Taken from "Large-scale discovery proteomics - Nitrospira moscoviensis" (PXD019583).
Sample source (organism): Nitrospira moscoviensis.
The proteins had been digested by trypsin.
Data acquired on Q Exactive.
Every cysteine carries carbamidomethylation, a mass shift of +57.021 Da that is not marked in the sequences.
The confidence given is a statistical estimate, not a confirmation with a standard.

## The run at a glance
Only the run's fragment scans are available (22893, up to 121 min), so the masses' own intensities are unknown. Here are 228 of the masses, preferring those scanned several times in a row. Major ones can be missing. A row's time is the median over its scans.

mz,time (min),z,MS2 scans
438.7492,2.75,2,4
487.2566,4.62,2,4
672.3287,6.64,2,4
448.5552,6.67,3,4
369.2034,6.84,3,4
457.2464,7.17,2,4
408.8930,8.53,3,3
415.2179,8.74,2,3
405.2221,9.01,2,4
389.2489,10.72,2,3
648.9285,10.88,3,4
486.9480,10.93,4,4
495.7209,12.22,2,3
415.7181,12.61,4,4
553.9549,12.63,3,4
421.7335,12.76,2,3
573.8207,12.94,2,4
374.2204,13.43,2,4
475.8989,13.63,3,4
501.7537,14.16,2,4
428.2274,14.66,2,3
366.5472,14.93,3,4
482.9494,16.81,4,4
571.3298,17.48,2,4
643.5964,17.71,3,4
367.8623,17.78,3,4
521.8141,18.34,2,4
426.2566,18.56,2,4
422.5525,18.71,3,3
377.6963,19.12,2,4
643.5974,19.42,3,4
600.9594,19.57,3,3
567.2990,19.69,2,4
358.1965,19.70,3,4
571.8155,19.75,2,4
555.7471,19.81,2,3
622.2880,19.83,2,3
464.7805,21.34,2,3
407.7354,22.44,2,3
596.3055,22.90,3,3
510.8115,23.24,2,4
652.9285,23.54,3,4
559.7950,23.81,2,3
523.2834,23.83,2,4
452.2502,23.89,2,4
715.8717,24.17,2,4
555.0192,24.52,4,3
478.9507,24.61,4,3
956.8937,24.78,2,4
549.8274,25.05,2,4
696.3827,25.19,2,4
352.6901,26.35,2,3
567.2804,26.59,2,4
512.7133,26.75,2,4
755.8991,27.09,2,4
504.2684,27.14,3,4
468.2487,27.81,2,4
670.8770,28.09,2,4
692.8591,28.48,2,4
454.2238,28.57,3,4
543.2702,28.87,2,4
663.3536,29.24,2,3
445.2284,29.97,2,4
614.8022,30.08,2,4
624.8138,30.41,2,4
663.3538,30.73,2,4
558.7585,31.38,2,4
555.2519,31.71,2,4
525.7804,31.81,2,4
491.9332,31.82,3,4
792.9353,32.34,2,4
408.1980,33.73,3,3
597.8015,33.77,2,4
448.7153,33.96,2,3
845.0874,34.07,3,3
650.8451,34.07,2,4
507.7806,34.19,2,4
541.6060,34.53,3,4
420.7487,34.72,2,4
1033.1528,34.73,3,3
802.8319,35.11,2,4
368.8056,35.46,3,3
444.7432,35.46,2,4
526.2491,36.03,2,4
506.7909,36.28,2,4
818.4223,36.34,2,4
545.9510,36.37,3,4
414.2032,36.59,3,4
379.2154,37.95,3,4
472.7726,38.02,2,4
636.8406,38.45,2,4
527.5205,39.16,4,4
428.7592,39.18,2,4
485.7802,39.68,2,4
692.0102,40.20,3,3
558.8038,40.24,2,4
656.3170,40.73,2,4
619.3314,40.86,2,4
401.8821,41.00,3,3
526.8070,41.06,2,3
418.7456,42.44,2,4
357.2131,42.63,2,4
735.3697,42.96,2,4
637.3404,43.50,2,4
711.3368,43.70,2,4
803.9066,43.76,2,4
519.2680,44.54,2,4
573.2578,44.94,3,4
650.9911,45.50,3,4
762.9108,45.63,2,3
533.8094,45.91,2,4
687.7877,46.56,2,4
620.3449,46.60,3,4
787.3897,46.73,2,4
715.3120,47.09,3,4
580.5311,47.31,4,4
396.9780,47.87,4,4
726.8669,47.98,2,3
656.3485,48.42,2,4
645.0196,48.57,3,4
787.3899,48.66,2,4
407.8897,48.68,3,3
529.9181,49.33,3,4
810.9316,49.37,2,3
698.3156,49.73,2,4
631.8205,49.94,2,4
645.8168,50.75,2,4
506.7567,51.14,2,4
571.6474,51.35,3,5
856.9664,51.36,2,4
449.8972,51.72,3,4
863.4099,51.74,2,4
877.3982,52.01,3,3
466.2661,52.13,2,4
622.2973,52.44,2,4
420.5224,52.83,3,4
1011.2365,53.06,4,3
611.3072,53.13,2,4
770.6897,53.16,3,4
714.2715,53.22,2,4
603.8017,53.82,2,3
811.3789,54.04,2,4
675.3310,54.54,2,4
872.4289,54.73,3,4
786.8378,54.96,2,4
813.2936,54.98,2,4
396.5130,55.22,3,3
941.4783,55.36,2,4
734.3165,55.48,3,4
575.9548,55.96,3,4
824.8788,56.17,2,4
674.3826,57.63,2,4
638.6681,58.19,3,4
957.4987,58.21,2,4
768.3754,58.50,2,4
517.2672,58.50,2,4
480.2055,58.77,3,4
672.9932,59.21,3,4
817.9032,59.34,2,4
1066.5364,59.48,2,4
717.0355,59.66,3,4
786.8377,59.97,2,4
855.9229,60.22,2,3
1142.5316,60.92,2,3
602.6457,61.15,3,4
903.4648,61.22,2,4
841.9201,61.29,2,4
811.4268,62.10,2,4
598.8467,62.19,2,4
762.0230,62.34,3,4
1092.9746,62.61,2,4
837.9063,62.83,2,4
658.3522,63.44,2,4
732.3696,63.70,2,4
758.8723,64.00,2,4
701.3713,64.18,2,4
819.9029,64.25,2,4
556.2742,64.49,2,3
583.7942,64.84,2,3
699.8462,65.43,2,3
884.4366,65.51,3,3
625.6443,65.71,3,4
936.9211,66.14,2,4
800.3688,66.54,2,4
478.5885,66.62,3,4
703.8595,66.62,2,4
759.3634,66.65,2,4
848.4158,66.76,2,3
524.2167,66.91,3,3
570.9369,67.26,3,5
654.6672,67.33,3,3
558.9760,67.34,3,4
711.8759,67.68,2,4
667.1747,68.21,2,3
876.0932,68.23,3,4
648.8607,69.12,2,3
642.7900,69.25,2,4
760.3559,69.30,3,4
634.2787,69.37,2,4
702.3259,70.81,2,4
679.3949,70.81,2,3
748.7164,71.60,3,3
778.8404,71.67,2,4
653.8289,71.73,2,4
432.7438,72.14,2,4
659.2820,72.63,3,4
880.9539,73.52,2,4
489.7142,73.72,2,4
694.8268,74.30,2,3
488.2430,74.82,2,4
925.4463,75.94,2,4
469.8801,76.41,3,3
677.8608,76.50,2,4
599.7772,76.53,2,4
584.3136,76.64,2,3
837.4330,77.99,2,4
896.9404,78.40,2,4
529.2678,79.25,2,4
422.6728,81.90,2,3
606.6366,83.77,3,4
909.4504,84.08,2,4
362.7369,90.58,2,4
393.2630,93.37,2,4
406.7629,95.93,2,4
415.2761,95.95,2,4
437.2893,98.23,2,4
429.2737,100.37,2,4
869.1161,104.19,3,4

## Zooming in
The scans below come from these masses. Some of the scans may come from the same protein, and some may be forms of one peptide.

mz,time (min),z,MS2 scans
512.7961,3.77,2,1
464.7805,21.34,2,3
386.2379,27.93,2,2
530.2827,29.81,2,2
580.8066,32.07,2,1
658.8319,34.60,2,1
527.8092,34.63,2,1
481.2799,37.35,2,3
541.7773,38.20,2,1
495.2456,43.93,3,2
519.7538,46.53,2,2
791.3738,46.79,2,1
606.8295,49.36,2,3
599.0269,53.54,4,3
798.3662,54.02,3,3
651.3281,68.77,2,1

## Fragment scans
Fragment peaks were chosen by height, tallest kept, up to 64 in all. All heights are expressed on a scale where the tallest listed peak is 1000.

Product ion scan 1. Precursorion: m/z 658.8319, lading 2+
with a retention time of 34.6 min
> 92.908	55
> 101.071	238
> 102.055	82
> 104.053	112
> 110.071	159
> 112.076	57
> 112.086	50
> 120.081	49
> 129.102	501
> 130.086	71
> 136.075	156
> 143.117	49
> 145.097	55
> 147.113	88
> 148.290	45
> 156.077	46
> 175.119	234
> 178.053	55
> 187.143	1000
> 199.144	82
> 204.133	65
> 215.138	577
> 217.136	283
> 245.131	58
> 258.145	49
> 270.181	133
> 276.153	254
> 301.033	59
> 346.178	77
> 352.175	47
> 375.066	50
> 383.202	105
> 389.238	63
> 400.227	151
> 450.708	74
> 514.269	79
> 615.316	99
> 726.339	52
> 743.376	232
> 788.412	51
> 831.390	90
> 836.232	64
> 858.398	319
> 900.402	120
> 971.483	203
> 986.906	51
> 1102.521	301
Matched peaks:
* 101.07 = imm. Q
* 104.05 = imm. M
* 112.09 = imm. R-NH3
* 175.12 = y1
* 187.14 = a2
* 215.14 = b2
* 217.14 = internal-IM-CO
* 245.13 = internal-IM
* 346.18 = b3
* 383.20 = y3-NH3
* 400.23 = y3
* 514.27 = y4
* 615.32 = y5
* 726.34 = y6-NH3
* 743.38 = y6
* 858.40 = y7
* 900.40 = b8-NH3
* 971.48 = y8
* 1102.52 = y9
First choice: TIMLDQTNPQR
Certainty: firm, 99%

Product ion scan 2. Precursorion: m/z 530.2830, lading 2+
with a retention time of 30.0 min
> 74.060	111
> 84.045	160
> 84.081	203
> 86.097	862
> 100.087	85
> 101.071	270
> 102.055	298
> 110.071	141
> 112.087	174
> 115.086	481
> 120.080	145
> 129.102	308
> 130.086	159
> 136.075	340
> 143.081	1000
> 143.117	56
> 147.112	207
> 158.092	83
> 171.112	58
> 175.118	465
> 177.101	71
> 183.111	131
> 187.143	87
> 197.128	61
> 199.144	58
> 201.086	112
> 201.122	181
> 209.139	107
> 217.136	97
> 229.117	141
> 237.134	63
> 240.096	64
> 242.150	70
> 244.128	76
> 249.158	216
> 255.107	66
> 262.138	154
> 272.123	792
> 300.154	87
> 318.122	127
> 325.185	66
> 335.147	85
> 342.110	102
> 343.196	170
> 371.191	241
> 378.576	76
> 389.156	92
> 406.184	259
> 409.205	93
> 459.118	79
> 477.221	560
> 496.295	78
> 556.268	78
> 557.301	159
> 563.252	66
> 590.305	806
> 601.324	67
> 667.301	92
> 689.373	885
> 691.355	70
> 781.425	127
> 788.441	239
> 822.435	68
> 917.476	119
Matched peaks:
* 84.05 = imm. E-H2O
* 86.10 = imm. L/I
* 102.06 = imm. E
* 112.09 = imm. R-NH3
* 115.09 = a2
* 143.08 = b2
* 158.09 = y1-NH3
* 175.12 = y1
* 199.14 = internal-VV
* 201.09 = internal-AE
* 201.12 = internal-EV-CO
* 229.12 = internal-EV
* 244.13 = a3
* 272.12 = b3
* 300.15 = internal-AEV
* 318.12 = y2-NH3
* 335.15 = y2
* 343.20 = a4
* 371.19 = b4
* 389.16 = y3-NH3
* 406.18 = y3
* 477.22 = y4
* 590.31 = y5
* 689.37 = y6
* 788.44 = y7
* 917.48 = y8
First choice: AAEVVLAACR
Certainty: firm, 99%

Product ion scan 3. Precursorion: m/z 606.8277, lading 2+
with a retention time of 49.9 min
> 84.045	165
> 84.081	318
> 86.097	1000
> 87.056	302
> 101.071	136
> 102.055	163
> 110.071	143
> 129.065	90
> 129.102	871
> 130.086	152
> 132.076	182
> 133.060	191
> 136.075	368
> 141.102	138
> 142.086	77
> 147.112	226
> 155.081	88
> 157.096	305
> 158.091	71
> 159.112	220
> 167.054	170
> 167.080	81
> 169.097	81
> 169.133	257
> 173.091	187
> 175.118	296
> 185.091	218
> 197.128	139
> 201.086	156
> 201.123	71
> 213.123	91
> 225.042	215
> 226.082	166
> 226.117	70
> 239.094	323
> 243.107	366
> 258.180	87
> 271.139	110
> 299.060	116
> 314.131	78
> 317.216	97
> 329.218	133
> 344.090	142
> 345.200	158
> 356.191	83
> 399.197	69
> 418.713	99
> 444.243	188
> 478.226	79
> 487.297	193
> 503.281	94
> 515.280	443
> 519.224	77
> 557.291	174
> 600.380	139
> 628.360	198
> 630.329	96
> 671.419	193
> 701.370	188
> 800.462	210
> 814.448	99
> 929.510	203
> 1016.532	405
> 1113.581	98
Matched peaks:
* 84.05 = imm. E-H2O
* 86.10 = imm. L/I
* 101.07 = imm. Q
* 102.06 = imm. E
* 158.09 = y1-NH3
* 169.13 = a2
* 175.12 = y1
* 197.13 = b2
* 314.13 = internal-PSE
* 487.30 = y4
* 557.29 = y10++
* 600.38 = y5
* 671.42 = y6
* 800.46 = y7
* 929.51 = y8
* 1016.53 = y9
* 1113.58 = y10
First choice: VPSEEALAQLR
Certainty: firm, 99%

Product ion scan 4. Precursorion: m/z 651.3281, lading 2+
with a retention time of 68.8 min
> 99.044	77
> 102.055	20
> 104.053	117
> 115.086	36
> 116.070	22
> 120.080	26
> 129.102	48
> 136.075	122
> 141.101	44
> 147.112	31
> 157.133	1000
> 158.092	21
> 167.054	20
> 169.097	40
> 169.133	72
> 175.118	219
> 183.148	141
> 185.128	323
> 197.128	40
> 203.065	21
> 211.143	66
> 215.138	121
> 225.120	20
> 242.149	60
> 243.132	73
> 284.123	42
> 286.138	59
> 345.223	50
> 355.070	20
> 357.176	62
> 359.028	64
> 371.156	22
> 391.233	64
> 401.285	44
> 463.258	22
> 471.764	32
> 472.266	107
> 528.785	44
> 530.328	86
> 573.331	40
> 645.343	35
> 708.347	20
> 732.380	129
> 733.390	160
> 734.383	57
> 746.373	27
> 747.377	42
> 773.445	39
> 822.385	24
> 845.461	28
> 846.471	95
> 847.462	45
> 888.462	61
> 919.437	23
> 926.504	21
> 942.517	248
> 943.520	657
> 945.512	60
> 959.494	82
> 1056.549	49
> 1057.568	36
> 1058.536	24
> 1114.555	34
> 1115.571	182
Matched peaks:
* 104.05 = imm. M
* 158.09 = y1-NH3
* 175.12 = y1
* 345.22 = y3
* 528.79 = y10++
* 573.33 = y5
* 773.45 = y7
* 888.46 = y8
* 959.49 = y9
* 1056.55 = y10
First choice: GGMPADSILDAVR
Certainty: good, 90%
Probable co-eluting peptide: AIGDPLSDELIR [z=2] - b2 185.13, b3 242.15, b4 357.18, y3 401.29, y4 530.33, y6 732.38, y7 845.46, y8 942.52

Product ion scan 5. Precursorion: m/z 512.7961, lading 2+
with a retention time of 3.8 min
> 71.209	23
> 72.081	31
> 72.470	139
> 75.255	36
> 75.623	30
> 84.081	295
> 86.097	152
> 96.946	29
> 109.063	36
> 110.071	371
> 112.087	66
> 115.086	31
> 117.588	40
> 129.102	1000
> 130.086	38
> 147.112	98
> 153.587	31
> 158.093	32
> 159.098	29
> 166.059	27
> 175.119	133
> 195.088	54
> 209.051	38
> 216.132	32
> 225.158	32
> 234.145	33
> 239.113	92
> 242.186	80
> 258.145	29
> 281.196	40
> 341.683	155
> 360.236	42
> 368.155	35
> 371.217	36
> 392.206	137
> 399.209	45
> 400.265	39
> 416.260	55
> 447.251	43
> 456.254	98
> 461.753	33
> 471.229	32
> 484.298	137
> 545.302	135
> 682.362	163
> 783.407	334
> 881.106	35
Matched peaks:
* 84.08 = imm. K-NH3
* 86.10 = imm. L/I
* 110.07 = imm. H
* 112.09 = imm. R-NH3
* 158.09 = y1-NH3
* 175.12 = y1
* 225.16 = b2-NH3
* 239.11 = internal-TH
* 242.19 = b2
* 341.68 = y5++
* 368.16 = internal-THE
* 392.21 = y6++
* 416.26 = y3
* 447.25 = y7-H2O++
* 456.25 = y7++
* 545.30 = y4
* 682.36 = y5
* 783.41 = y6
First choice: LKTHEQLR
Certainty: firm, 99%

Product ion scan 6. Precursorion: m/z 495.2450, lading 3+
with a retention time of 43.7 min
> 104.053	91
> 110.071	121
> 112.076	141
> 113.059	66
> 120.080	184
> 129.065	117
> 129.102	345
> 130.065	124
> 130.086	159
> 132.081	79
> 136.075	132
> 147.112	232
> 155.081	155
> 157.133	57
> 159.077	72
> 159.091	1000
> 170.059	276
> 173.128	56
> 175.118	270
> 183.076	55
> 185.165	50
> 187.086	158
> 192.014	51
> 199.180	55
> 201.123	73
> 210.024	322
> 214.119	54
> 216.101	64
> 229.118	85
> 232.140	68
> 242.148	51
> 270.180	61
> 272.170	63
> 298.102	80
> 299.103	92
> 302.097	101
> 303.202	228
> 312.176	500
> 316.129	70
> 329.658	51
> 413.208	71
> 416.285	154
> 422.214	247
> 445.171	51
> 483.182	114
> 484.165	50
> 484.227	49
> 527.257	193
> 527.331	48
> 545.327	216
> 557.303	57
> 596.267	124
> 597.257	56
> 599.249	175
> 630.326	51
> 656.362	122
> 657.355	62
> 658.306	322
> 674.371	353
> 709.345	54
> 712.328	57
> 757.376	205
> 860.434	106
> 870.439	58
Matched peaks:
* 104.05 = imm. M
* 110.07 = imm. H
* 175.12 = y1
* 183.08 = b2-NH3
* 232.14 = y2
* 298.10 = b3-NH3
* 329.66 = y6++
* 483.18 = b5-H2O
* 484.17 = b5-NH3
* 596.27 = b6-H2O
* 658.31 = y6
* 709.35 = b7-H2O
* 757.38 = y7
First choice: QADADLLVMGTHGR
Certainty: good, 90%

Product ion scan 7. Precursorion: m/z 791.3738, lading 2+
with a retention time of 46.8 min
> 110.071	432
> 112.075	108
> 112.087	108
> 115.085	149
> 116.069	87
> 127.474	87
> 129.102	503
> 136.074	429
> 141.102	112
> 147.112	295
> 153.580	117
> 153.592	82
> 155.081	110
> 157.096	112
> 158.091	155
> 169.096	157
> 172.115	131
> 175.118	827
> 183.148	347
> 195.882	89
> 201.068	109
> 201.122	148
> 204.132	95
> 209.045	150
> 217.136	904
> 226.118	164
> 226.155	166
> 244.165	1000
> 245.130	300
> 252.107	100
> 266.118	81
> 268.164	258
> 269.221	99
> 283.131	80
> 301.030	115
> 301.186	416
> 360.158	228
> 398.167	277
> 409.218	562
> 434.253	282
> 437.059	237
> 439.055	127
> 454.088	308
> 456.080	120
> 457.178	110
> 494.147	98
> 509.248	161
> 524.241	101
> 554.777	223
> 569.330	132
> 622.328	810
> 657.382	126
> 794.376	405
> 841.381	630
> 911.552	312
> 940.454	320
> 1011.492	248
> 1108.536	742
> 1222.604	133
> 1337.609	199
Matched peaks:
* 112.09 = imm. R-NH3
* 136.07 = imm. Y
* 158.09 = y1-NH3
* 175.12 = y1
* 217.14 = a2
* 245.13 = b2
* 268.16 = internal-PAV
* 360.16 = b3
* 398.17 = internal-DNPA
* 434.25 = y3
* 457.18 = b4-NH3
* 554.78 = y9++
* 841.38 = y6
* 940.45 = y7
* 1011.49 = y8
* 1108.54 = y9
* 1337.61 = y11
First choice: MLDNPAVYEDMKR
Certainty: firm, 99%

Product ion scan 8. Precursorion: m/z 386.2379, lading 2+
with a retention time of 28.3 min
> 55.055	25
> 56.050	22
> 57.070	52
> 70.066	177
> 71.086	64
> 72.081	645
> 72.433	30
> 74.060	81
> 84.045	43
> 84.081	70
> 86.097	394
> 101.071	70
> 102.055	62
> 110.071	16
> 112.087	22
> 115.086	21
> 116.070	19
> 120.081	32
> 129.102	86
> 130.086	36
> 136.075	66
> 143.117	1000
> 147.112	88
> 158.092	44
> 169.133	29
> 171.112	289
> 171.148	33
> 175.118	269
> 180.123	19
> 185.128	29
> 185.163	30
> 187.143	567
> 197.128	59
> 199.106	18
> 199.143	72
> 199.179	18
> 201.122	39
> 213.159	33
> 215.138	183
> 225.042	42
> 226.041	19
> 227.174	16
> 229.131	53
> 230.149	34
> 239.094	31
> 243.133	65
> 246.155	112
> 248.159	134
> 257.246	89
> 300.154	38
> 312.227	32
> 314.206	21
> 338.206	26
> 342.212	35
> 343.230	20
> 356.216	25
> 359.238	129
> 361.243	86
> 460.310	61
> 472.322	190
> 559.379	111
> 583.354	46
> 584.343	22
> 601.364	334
Matched peaks:
* 72.08 = imm. V
* 84.05 = imm. E-H2O
* 86.10 = imm. L/I
* 102.06 = imm. E
* 112.09 = imm. R-NH3
* 143.12 = a2
* 158.09 = y1-NH3
* 171.11 = b2
* 175.12 = y1
* 185.13 = internal-LA
* 199.18 = internal-LL-CO
* 215.14 = internal-EL-CO
* 227.17 = internal-LL
* 229.13 = y2-NH3
* 243.13 = internal-EL
* 246.16 = y2
* 300.15 = b3
* 338.21 = internal-ELL-H2O
* 342.21 = y3-NH3
* 356.22 = internal-ELL
* 359.24 = y3
* 472.32 = y4
* 583.35 = y5-H2O
* 584.34 = y5-NH3
* 601.36 = y5
First choice: AVELLAR
Certainty: firm, 99%

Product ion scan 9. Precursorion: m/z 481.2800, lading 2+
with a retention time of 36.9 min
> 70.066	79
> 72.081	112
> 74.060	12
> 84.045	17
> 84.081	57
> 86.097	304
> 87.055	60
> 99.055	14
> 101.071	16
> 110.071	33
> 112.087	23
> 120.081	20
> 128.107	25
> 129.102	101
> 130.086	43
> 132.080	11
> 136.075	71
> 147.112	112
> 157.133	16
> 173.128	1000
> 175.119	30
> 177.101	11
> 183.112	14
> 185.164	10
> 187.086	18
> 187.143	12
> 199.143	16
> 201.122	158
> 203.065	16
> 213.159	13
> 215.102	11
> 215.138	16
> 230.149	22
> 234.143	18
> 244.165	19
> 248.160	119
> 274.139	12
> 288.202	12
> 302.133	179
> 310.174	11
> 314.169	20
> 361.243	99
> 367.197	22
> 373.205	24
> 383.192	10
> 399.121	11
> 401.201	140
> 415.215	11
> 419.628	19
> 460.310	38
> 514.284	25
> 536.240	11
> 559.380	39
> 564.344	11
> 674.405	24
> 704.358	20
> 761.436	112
Matched peaks:
* 72.08 = imm. V
* 74.06 = imm. T
* 84.08 = imm. K-NH3
* 86.10 = imm. L/I
* 129.10 = y1-H2O
* 130.09 = y1-NH3
* 147.11 = y1
* 173.13 = a2
* 183.11 = b2-H2O
* 185.16 = internal-VI-CO
* 187.14 = internal-IT-CO
* 199.14 = internal-VV
* 201.12 = b2
* 203.07 = internal-SD
* 213.16 = internal-VI
* 215.10 = internal-DV
* 215.14 = internal-IT
* 230.15 = y2-H2O
* 248.16 = y2
* 302.13 = internal-SDV
* 314.17 = internal-DVV
* 361.24 = y3
* 401.20 = internal-SDVV
* 415.22 = internal-LSDV
* 460.31 = y4
* 559.38 = y5
* 674.41 = y6
* 761.44 = y7
First choice: SLSDVVITK
Certainty: firm, 99%

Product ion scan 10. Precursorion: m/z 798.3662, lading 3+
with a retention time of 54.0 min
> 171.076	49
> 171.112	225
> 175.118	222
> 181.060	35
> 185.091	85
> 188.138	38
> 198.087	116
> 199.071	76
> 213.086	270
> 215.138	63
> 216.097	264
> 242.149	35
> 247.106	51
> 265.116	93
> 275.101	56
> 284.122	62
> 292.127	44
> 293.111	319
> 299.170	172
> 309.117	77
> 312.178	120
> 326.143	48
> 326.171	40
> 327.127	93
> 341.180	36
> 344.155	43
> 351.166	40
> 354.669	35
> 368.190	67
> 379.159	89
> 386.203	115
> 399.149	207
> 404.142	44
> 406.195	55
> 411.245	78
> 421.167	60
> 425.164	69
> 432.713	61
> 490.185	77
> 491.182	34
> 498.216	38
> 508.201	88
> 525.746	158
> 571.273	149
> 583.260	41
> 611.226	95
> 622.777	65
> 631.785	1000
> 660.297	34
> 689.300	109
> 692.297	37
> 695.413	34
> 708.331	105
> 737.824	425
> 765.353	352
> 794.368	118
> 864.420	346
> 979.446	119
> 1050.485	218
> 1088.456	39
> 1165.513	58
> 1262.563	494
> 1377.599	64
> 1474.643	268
Matched peaks:
* 171.11 = b2
* 175.12 = y1
* 185.09 = internal-PD-CO
* 198.09 = internal-QS-H2O
* 213.09 = internal-PD
* 216.10 = internal-QS
* 242.15 = internal-LQ
* 265.12 = internal-YE-CO
* 275.10 = internal-YE-H2O
* 284.12 = internal-PDA
* 292.13 = internal-QY
* 293.11 = internal-YE
* 299.17 = b3
* 312.18 = y2
* 326.14 = internal-QSQ-H2O
* 326.17 = internal-LPD
* 344.16 = internal-QSQ
* 354.67 = y5++
* 368.19 = b4-H2O
* 379.16 = internal-SQY
* 386.20 = b4
* 399.15 = internal-DPDA
* 406.20 = internal-YEL
* 411.25 = y3
* 421.17 = internal-QYE
* 425.16 = internal-PDPD
* 432.71 = y7++
* 498.22 = internal-PDADV
* 508.20 = internal-SQYE
* 525.75 = y9++
* 571.27 = y4
* 583.26 = y10++
* 611.23 = internal-PDPDAD
* 622.78 = y11-H2O++
* 631.79 = y11++
* 660.30 = b6-NH3
* 689.30 = y12++
* 708.33 = y5
* 737.82 = y13++
* 765.35 = y6
* 794.37 = y14++
* 864.42 = y7
* 979.45 = y8
* 1050.49 = y9
* 1165.51 = y10
* 1262.56 = y11
* 1377.60 = y12
* 1474.64 = y13
First choice: GLQSQYELPDPDADVGHCVHR
Certainty: firm, 99%

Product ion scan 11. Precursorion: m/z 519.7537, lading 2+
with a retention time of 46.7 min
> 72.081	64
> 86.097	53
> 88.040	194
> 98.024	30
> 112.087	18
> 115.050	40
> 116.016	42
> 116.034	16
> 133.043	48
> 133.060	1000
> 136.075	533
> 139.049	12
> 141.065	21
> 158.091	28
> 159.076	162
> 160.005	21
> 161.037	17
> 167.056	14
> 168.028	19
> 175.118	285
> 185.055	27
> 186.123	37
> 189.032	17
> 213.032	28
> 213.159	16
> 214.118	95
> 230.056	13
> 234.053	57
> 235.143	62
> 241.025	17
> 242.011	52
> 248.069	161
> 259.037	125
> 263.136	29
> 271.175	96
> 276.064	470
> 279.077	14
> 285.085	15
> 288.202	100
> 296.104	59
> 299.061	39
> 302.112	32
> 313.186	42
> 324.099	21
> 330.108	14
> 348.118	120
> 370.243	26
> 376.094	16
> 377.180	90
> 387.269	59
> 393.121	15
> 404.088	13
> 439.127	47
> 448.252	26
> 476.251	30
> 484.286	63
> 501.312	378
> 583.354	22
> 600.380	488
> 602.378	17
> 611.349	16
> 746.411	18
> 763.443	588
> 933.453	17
Matched peaks:
* 72.08 = imm. V
* 86.10 = imm. L/I
* 88.04 = a1
* 112.09 = imm. R-NH3
* 133.04 = imm. C(cam)
* 136.08 = imm. Y
* 158.09 = y1-NH3
* 175.12 = y1
* 186.12 = internal-VN-CO
* 213.16 = internal-VL
* 214.12 = internal-VN
* 235.14 = internal-YV-CO
* 248.07 = a2
* 263.14 = internal-YV
* 271.18 = y2-NH3
* 276.06 = b2
* 288.20 = y2
* 296.10 = internal-CY-CO
* 313.19 = internal-VNV
* 324.10 = internal-CY
* 370.24 = y3-NH3
* 377.18 = internal-YVN
* 387.27 = y3
* 439.13 = b3
* 476.25 = internal-YVNV
* 484.29 = y4-NH3
* 501.31 = y4
* 583.35 = y5-NH3
* 600.38 = y5
* 746.41 = y6-NH3
* 763.44 = y6
First choice: DCYVNVLR
Certainty: firm, 99%

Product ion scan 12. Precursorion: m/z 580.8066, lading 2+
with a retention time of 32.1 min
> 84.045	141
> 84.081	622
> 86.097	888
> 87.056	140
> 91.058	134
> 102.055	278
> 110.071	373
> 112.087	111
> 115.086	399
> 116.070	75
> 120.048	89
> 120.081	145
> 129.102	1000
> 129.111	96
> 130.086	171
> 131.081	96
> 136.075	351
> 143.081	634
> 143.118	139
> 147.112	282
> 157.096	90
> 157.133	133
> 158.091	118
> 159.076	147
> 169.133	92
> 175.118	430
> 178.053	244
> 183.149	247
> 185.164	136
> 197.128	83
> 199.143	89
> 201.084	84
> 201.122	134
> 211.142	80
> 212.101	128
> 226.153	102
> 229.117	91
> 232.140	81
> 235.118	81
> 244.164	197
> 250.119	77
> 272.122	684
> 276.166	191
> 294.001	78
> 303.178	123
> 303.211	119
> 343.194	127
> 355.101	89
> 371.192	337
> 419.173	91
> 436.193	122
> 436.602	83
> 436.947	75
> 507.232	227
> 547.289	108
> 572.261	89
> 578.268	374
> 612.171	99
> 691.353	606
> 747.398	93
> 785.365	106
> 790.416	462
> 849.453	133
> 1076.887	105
Relative to scan 2, this peptide measures about 101.05 Da heavier. The peaks in common include scan 2's b2, b3 and b4. Shifted by that mass: that scan's y1 to 276.17 (y2 here), y2 to 436.19 (y3 here), y3 to 507.23 (y4 here), y4 to 578.27 (y5 here), y5 to 691.35 (y6 here).
Matched peaks:
* 84.05 = imm. E-H2O
* 86.10 = imm. L/I
* 102.06 = y1-H2O
* 112.09 = imm. R-NH3
* 115.09 = a2
* 143.08 = b2
* 272.12 = b3
* 276.17 = y2
* 343.19 = a4
* 371.19 = b4
* 419.17 = y3-NH3
* 436.19 = y3
* 507.23 = y4
* 578.27 = y5
* 691.35 = y6
* 790.42 = y7
First choice: AAEVVLAACRT
Certainty: firm, 99%

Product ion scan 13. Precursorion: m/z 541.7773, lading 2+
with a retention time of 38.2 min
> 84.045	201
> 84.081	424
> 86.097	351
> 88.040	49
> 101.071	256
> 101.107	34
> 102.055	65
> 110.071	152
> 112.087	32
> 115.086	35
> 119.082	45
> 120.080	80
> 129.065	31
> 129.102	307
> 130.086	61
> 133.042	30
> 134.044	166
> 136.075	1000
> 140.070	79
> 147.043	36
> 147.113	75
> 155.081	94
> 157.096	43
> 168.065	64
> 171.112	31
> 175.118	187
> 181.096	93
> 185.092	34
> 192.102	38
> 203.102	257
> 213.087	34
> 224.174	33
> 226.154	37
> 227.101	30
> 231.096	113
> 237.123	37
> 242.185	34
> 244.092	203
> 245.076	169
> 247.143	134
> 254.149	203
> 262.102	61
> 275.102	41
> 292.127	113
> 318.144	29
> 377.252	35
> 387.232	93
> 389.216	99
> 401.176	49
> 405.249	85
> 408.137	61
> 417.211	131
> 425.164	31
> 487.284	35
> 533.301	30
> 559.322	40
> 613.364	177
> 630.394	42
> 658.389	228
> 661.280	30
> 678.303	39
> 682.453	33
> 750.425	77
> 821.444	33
Matched peaks:
* 84.05 = imm. Q-NH3
* 84.08 = imm. K-NH3
* 86.10 = imm. L/I
* 88.04 = imm. D
* 101.07 = imm. Q
* 101.11 = a1
* 134.04 = y1
* 136.08 = imm. Y
* 224.17 = b2-H2O
* 242.19 = b2
* 244.09 = y2-H2O
* 245.08 = y2-NH3
* 254.15 = internal-PGV
* 262.10 = y2
* 318.14 = internal-YPG
* 377.25 = a3
* 405.25 = b3
* 408.14 = y3-NH3
* 417.21 = internal-YPGV
* 425.16 = y3
* 559.32 = b5
* 630.39 = a6
* 658.39 = b6
* 661.28 = y6-NH3
* 678.30 = y6
* 821.44 = b7
First choice: KLYPGVYQD
Certainty: firm, 99%

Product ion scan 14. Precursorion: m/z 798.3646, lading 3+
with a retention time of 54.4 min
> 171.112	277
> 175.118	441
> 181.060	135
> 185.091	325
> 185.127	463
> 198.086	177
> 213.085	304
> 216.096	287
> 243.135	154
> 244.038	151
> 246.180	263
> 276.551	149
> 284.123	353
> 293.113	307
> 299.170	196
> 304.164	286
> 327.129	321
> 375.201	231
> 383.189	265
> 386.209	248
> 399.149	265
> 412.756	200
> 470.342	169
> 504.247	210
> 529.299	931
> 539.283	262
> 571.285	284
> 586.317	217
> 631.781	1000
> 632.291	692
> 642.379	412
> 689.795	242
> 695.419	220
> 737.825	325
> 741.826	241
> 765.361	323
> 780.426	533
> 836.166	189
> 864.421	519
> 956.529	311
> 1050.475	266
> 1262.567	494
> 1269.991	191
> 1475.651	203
Same precursor as scan 10 and at about the same time. The peaks in common include scan 10's y1, y4, y6, y7, y9, y11, y11++ and y13++.
Matched peaks:
* 171.11 = b2
* 175.12 = y1
* 284.12 = internal-PDA
* 299.17 = b3
* 383.19 = y6++
* 386.21 = b4
* 399.15 = internal-DPDA
* 571.29 = y4
* 631.78 = y11++
* 737.83 = y13++
* 765.36 = y6
* 864.42 = y7
* 1050.48 = y9
* 1262.57 = y11
First choice: GLQSQYELPDPDADVGHCVHR
Certainty: firm, 99%

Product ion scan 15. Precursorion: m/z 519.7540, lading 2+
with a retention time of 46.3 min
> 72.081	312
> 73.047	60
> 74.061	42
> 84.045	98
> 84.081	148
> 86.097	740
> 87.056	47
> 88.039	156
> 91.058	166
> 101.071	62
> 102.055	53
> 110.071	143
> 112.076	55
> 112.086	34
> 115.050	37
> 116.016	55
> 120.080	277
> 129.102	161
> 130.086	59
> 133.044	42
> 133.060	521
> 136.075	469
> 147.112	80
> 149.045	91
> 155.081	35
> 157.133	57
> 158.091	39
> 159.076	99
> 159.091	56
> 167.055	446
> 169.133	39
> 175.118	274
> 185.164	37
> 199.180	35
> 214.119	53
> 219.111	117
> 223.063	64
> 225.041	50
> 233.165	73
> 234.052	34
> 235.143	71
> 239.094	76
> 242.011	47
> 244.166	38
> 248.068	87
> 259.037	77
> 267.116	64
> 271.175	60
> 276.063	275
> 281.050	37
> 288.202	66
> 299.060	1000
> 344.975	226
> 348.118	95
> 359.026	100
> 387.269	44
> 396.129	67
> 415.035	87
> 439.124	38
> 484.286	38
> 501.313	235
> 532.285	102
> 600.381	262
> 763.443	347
The same precursor as scan 11 and at about the same time. The peaks in common include that scan's b2, b3, y1, y2, y3, y4, y5 and y6.
Matched peaks:
* 72.08 = imm. V
* 86.10 = imm. L/I
* 87.06 = imm. N
* 88.04 = a1
* 112.09 = imm. R-NH3
* 133.04 = imm. C(cam)
* 136.08 = imm. Y
* 158.09 = y1-NH3
* 175.12 = y1
* 248.07 = a2
* 271.18 = y2-NH3
* 276.06 = b2
* 288.20 = y2
* 387.27 = y3
* 439.12 = b3
* 484.29 = y4-NH3
* 501.31 = y4
* 600.38 = y5
* 763.44 = y6
First choice: DCYVNVLR
Certainty: firm, 99%

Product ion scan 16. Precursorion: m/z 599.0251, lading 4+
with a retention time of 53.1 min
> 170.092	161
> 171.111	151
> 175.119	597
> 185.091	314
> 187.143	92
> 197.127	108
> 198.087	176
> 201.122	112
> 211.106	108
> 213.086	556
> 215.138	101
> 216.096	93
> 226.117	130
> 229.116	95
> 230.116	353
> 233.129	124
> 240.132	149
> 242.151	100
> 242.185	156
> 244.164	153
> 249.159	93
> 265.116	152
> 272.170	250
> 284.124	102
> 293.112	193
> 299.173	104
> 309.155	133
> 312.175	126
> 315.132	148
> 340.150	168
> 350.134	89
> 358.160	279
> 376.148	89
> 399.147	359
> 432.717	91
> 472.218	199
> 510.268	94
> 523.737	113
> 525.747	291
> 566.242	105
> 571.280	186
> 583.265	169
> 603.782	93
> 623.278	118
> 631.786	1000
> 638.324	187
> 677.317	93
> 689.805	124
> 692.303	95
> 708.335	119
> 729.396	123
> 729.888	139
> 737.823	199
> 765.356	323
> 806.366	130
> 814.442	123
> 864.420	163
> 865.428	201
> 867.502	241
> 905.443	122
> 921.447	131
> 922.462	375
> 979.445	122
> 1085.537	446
The same neutral mass as scan 14, at another charge. Shared peaks include that scan's b2, b3, y1, y4, y6, y7, y11++ and y13++.
Matched peaks:
* 171.11 = b2
* 175.12 = y1
* 284.12 = internal-PDA
* 299.17 = b3
* 312.18 = y2
* 399.15 = internal-DPDA
* 432.72 = y7++
* 525.75 = y9++
* 571.28 = y4
* 583.27 = y10++
* 623.28 = y11-NH3++
* 631.79 = y11++
* 677.32 = b6
* 708.34 = y5
* 737.82 = y13++
* 765.36 = y6
* 806.37 = b7
* 864.42 = y7
* 979.45 = y8
First choice: GLQSQYELPDPDADVGHCVHR
Certainty: firm, 99%

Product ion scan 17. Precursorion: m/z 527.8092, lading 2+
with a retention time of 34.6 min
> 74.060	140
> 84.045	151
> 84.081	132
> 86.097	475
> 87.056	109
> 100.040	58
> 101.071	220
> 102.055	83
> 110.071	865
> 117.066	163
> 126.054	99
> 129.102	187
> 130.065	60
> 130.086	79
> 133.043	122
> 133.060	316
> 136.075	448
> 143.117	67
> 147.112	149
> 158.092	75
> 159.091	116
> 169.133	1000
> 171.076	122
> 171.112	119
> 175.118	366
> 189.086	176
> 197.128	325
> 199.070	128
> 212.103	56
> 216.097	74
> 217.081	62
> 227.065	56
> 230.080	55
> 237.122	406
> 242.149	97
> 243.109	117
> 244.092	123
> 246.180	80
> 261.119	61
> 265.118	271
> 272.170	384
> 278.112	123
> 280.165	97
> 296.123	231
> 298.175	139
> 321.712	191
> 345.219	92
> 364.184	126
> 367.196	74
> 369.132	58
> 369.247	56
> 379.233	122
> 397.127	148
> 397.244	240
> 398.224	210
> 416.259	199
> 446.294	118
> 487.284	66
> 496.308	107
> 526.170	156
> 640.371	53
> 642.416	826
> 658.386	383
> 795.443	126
Matched peaks:
* 74.06 = imm. T
* 84.05 = imm. E-H2O
* 84.08 = imm. K-NH3
* 102.06 = a1
* 129.10 = y1-H2O
* 130.09 = y1-NH3
* 147.11 = y1
* 189.09 = a2
* 199.07 = b2-H2O
* 217.08 = b2
* 246.18 = y2
* 296.12 = b3-H2O
* 321.71 = y6++
* 446.29 = y4
* 642.42 = y6
First choice: ESPVPVTVVK
Certainty: firm, 99%

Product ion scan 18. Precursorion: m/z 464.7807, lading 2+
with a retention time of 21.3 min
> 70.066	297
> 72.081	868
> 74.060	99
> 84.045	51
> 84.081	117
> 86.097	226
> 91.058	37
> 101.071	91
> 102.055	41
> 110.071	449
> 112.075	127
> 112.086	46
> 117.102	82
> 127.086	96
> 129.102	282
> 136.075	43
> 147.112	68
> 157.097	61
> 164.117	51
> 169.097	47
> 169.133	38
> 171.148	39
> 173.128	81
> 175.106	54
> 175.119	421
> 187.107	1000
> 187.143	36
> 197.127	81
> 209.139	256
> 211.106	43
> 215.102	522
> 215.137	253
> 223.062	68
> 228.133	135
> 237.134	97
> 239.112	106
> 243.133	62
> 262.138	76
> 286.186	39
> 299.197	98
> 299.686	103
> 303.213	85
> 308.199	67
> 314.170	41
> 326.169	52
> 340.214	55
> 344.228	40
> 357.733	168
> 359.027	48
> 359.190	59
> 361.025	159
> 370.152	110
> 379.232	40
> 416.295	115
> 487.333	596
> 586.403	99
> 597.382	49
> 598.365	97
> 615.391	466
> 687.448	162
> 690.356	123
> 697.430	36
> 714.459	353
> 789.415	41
Matched peaks:
* 72.08 = imm. V
* 84.05 = imm. Q-NH3
* 84.08 = imm. K-NH3
* 86.10 = imm. L/I
* 101.07 = imm. Q
* 112.09 = imm. R-NH3
* 175.12 = y1
* 187.11 = a2
* 215.10 = b2
* 228.13 = internal-VQ
* 286.19 = y2-NH3
* 299.69 = y5-NH3++
* 303.21 = y2
* 308.20 = y5++
* 314.17 = b3
* 357.73 = y6++
* 416.30 = y3
* 487.33 = y4
* 598.37 = y5-NH3
* 615.39 = y5
* 697.43 = y6-NH3
* 714.46 = y6
First choice: DVVQALKR
Certainty: firm, 99%

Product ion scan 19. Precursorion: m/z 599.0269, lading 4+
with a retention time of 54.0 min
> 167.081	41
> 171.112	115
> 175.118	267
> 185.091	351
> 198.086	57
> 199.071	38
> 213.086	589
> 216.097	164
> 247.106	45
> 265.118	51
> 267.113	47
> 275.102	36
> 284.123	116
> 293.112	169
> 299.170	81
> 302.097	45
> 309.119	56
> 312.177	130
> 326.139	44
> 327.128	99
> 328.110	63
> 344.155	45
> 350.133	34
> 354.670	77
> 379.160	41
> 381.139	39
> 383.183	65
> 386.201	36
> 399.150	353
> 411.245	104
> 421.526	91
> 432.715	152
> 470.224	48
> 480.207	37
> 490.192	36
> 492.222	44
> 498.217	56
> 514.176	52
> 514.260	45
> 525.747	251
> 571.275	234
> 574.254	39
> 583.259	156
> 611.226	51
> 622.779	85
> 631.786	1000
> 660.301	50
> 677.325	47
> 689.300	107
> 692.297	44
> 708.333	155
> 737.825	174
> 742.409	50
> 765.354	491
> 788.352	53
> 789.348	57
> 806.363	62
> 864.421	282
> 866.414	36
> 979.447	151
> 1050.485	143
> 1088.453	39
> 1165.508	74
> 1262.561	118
Same neutral mass as scan 10, at another charge and at about the same time. Shared peaks include scan 10's y9, y9++, y10, y10++, y11, y11++, y12++ and y13++.
Matched peaks:
* 171.11 = b2
* 175.12 = y1
* 185.09 = internal-PD-CO
* 198.09 = internal-QS-H2O
* 213.09 = internal-PD
* 216.10 = internal-QS
* 265.12 = internal-YE-CO
* 275.10 = internal-YE-H2O
* 284.12 = internal-PDA
* 293.11 = internal-YE
* 299.17 = b3
* 302.10 = internal-DAD
* 312.18 = y2
* 328.11 = internal-DPD
* 344.16 = internal-QSQ
* 354.67 = y5++
* 379.16 = internal-SQY
* 383.18 = y6++
* 386.20 = b4
* 399.15 = internal-DPDA
* 411.25 = y3
* 421.53 = y11+++
* 432.72 = y7++
* 492.22 = y13+++
* 498.22 = internal-PDADV
* 514.26 = b5
* 525.75 = y9++
* 571.28 = y4
* 574.25 = y10-H2O++
* 583.26 = y10++
* 611.23 = internal-PDPDAD
* 622.78 = y11-H2O++
* 631.79 = y11++
* 660.30 = b6-NH3
* 677.33 = b6
* 689.30 = y12++
* 708.33 = y5
* 737.83 = y13++
* 765.35 = y6
* 788.35 = b7-H2O
* 806.36 = b7
* 864.42 = y7
* 979.45 = y8
* 1050.49 = y9
* 1165.51 = y10
* 1262.56 = y11
First choice: GLQSQYELPDPDADVGHCVHR
Certainty: firm, 99%

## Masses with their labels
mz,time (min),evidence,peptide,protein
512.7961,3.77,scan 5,LKTHEQLR,Response regulator (A0A0K2G9E1)
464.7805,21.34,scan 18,DVVQALKR,"Putative Regulator protein, AsnC family (A0A0K2GCH1)"
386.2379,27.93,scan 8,AVELLAR,Response regulator (A0A0K2G9E1)
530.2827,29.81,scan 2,AAEVVLAACR,lpxB
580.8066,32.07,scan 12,AAEVVLAACRT,lpxB
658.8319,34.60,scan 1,TIMLDQTNPQR,Exo-alpha-sialidase (A0A0K2G7E8)
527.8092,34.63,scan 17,ESPVPVTVVK,lpxB
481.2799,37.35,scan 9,SLSDVVITK,"Putative Regulator protein, AsnC family (A0A0K2GCH1)"
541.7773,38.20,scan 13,KLYPGVYQD,Response regulator (A0A0K2G9E1)
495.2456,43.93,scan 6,QADADLLVMGTHGR,Putative Universal stress protein (A0A0K2GHW2)
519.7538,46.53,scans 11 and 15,DCYVNVLR,Exo-alpha-sialidase (A0A0K2G7E8)
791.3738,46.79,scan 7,MLDNPAVYEDMKR,lpxB
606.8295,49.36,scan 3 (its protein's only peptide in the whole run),VPSEEALAQLR,ymfC (rests on one peptide)
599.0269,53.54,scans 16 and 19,GLQSQYELPDPDADVGHCVHR,Exo-alpha-sialidase (A0A0K2G7E8)
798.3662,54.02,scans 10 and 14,GLQSQYELPDPDADVGHCVHR,Exo-alpha-sialidase (A0A0K2G7E8)
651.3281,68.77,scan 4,GGMPADSILDAVR,Putative Universal stress protein (A0A0K2GHW2)

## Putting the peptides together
- Scans 1, 10, 11, 14, 15, 16 and 19: 3 peptides of Exo-alpha-sialidase (NITMOv2_0447, A0A0K2G7E8). These scans cover residues 185-195, 221-241 and 336-343 of its 393 residues.
- Scans 2, 7, 12 and 17: 4 peptides of Lipid-A-disaccharide synthase (lpxB, A0A0K2GG48). These scans cover residues 241-250, 336-348 and 366-376 of its 376 residues.
- Scans 4 and 6: 2 peptides of Putative Universal stress protein (NITMOv2_3828, A0A0K2GHW2). These scans cover residues 242-268 of its 321 residues.
- Scans 5, 8 and 13: 3 peptides of Response regulator (NITMOv2_1124, A0A0K2G9E1). These scans cover residues 73-80, 114-120 and 204-212 of its 212 residues.
- Scans 9 and 18: 2 peptides of Putative Regulator protein, AsnC family (NITMOv2_2239, A0A0K2GCH1). These scans cover residues 18-25 and 52-60 of its 78 residues.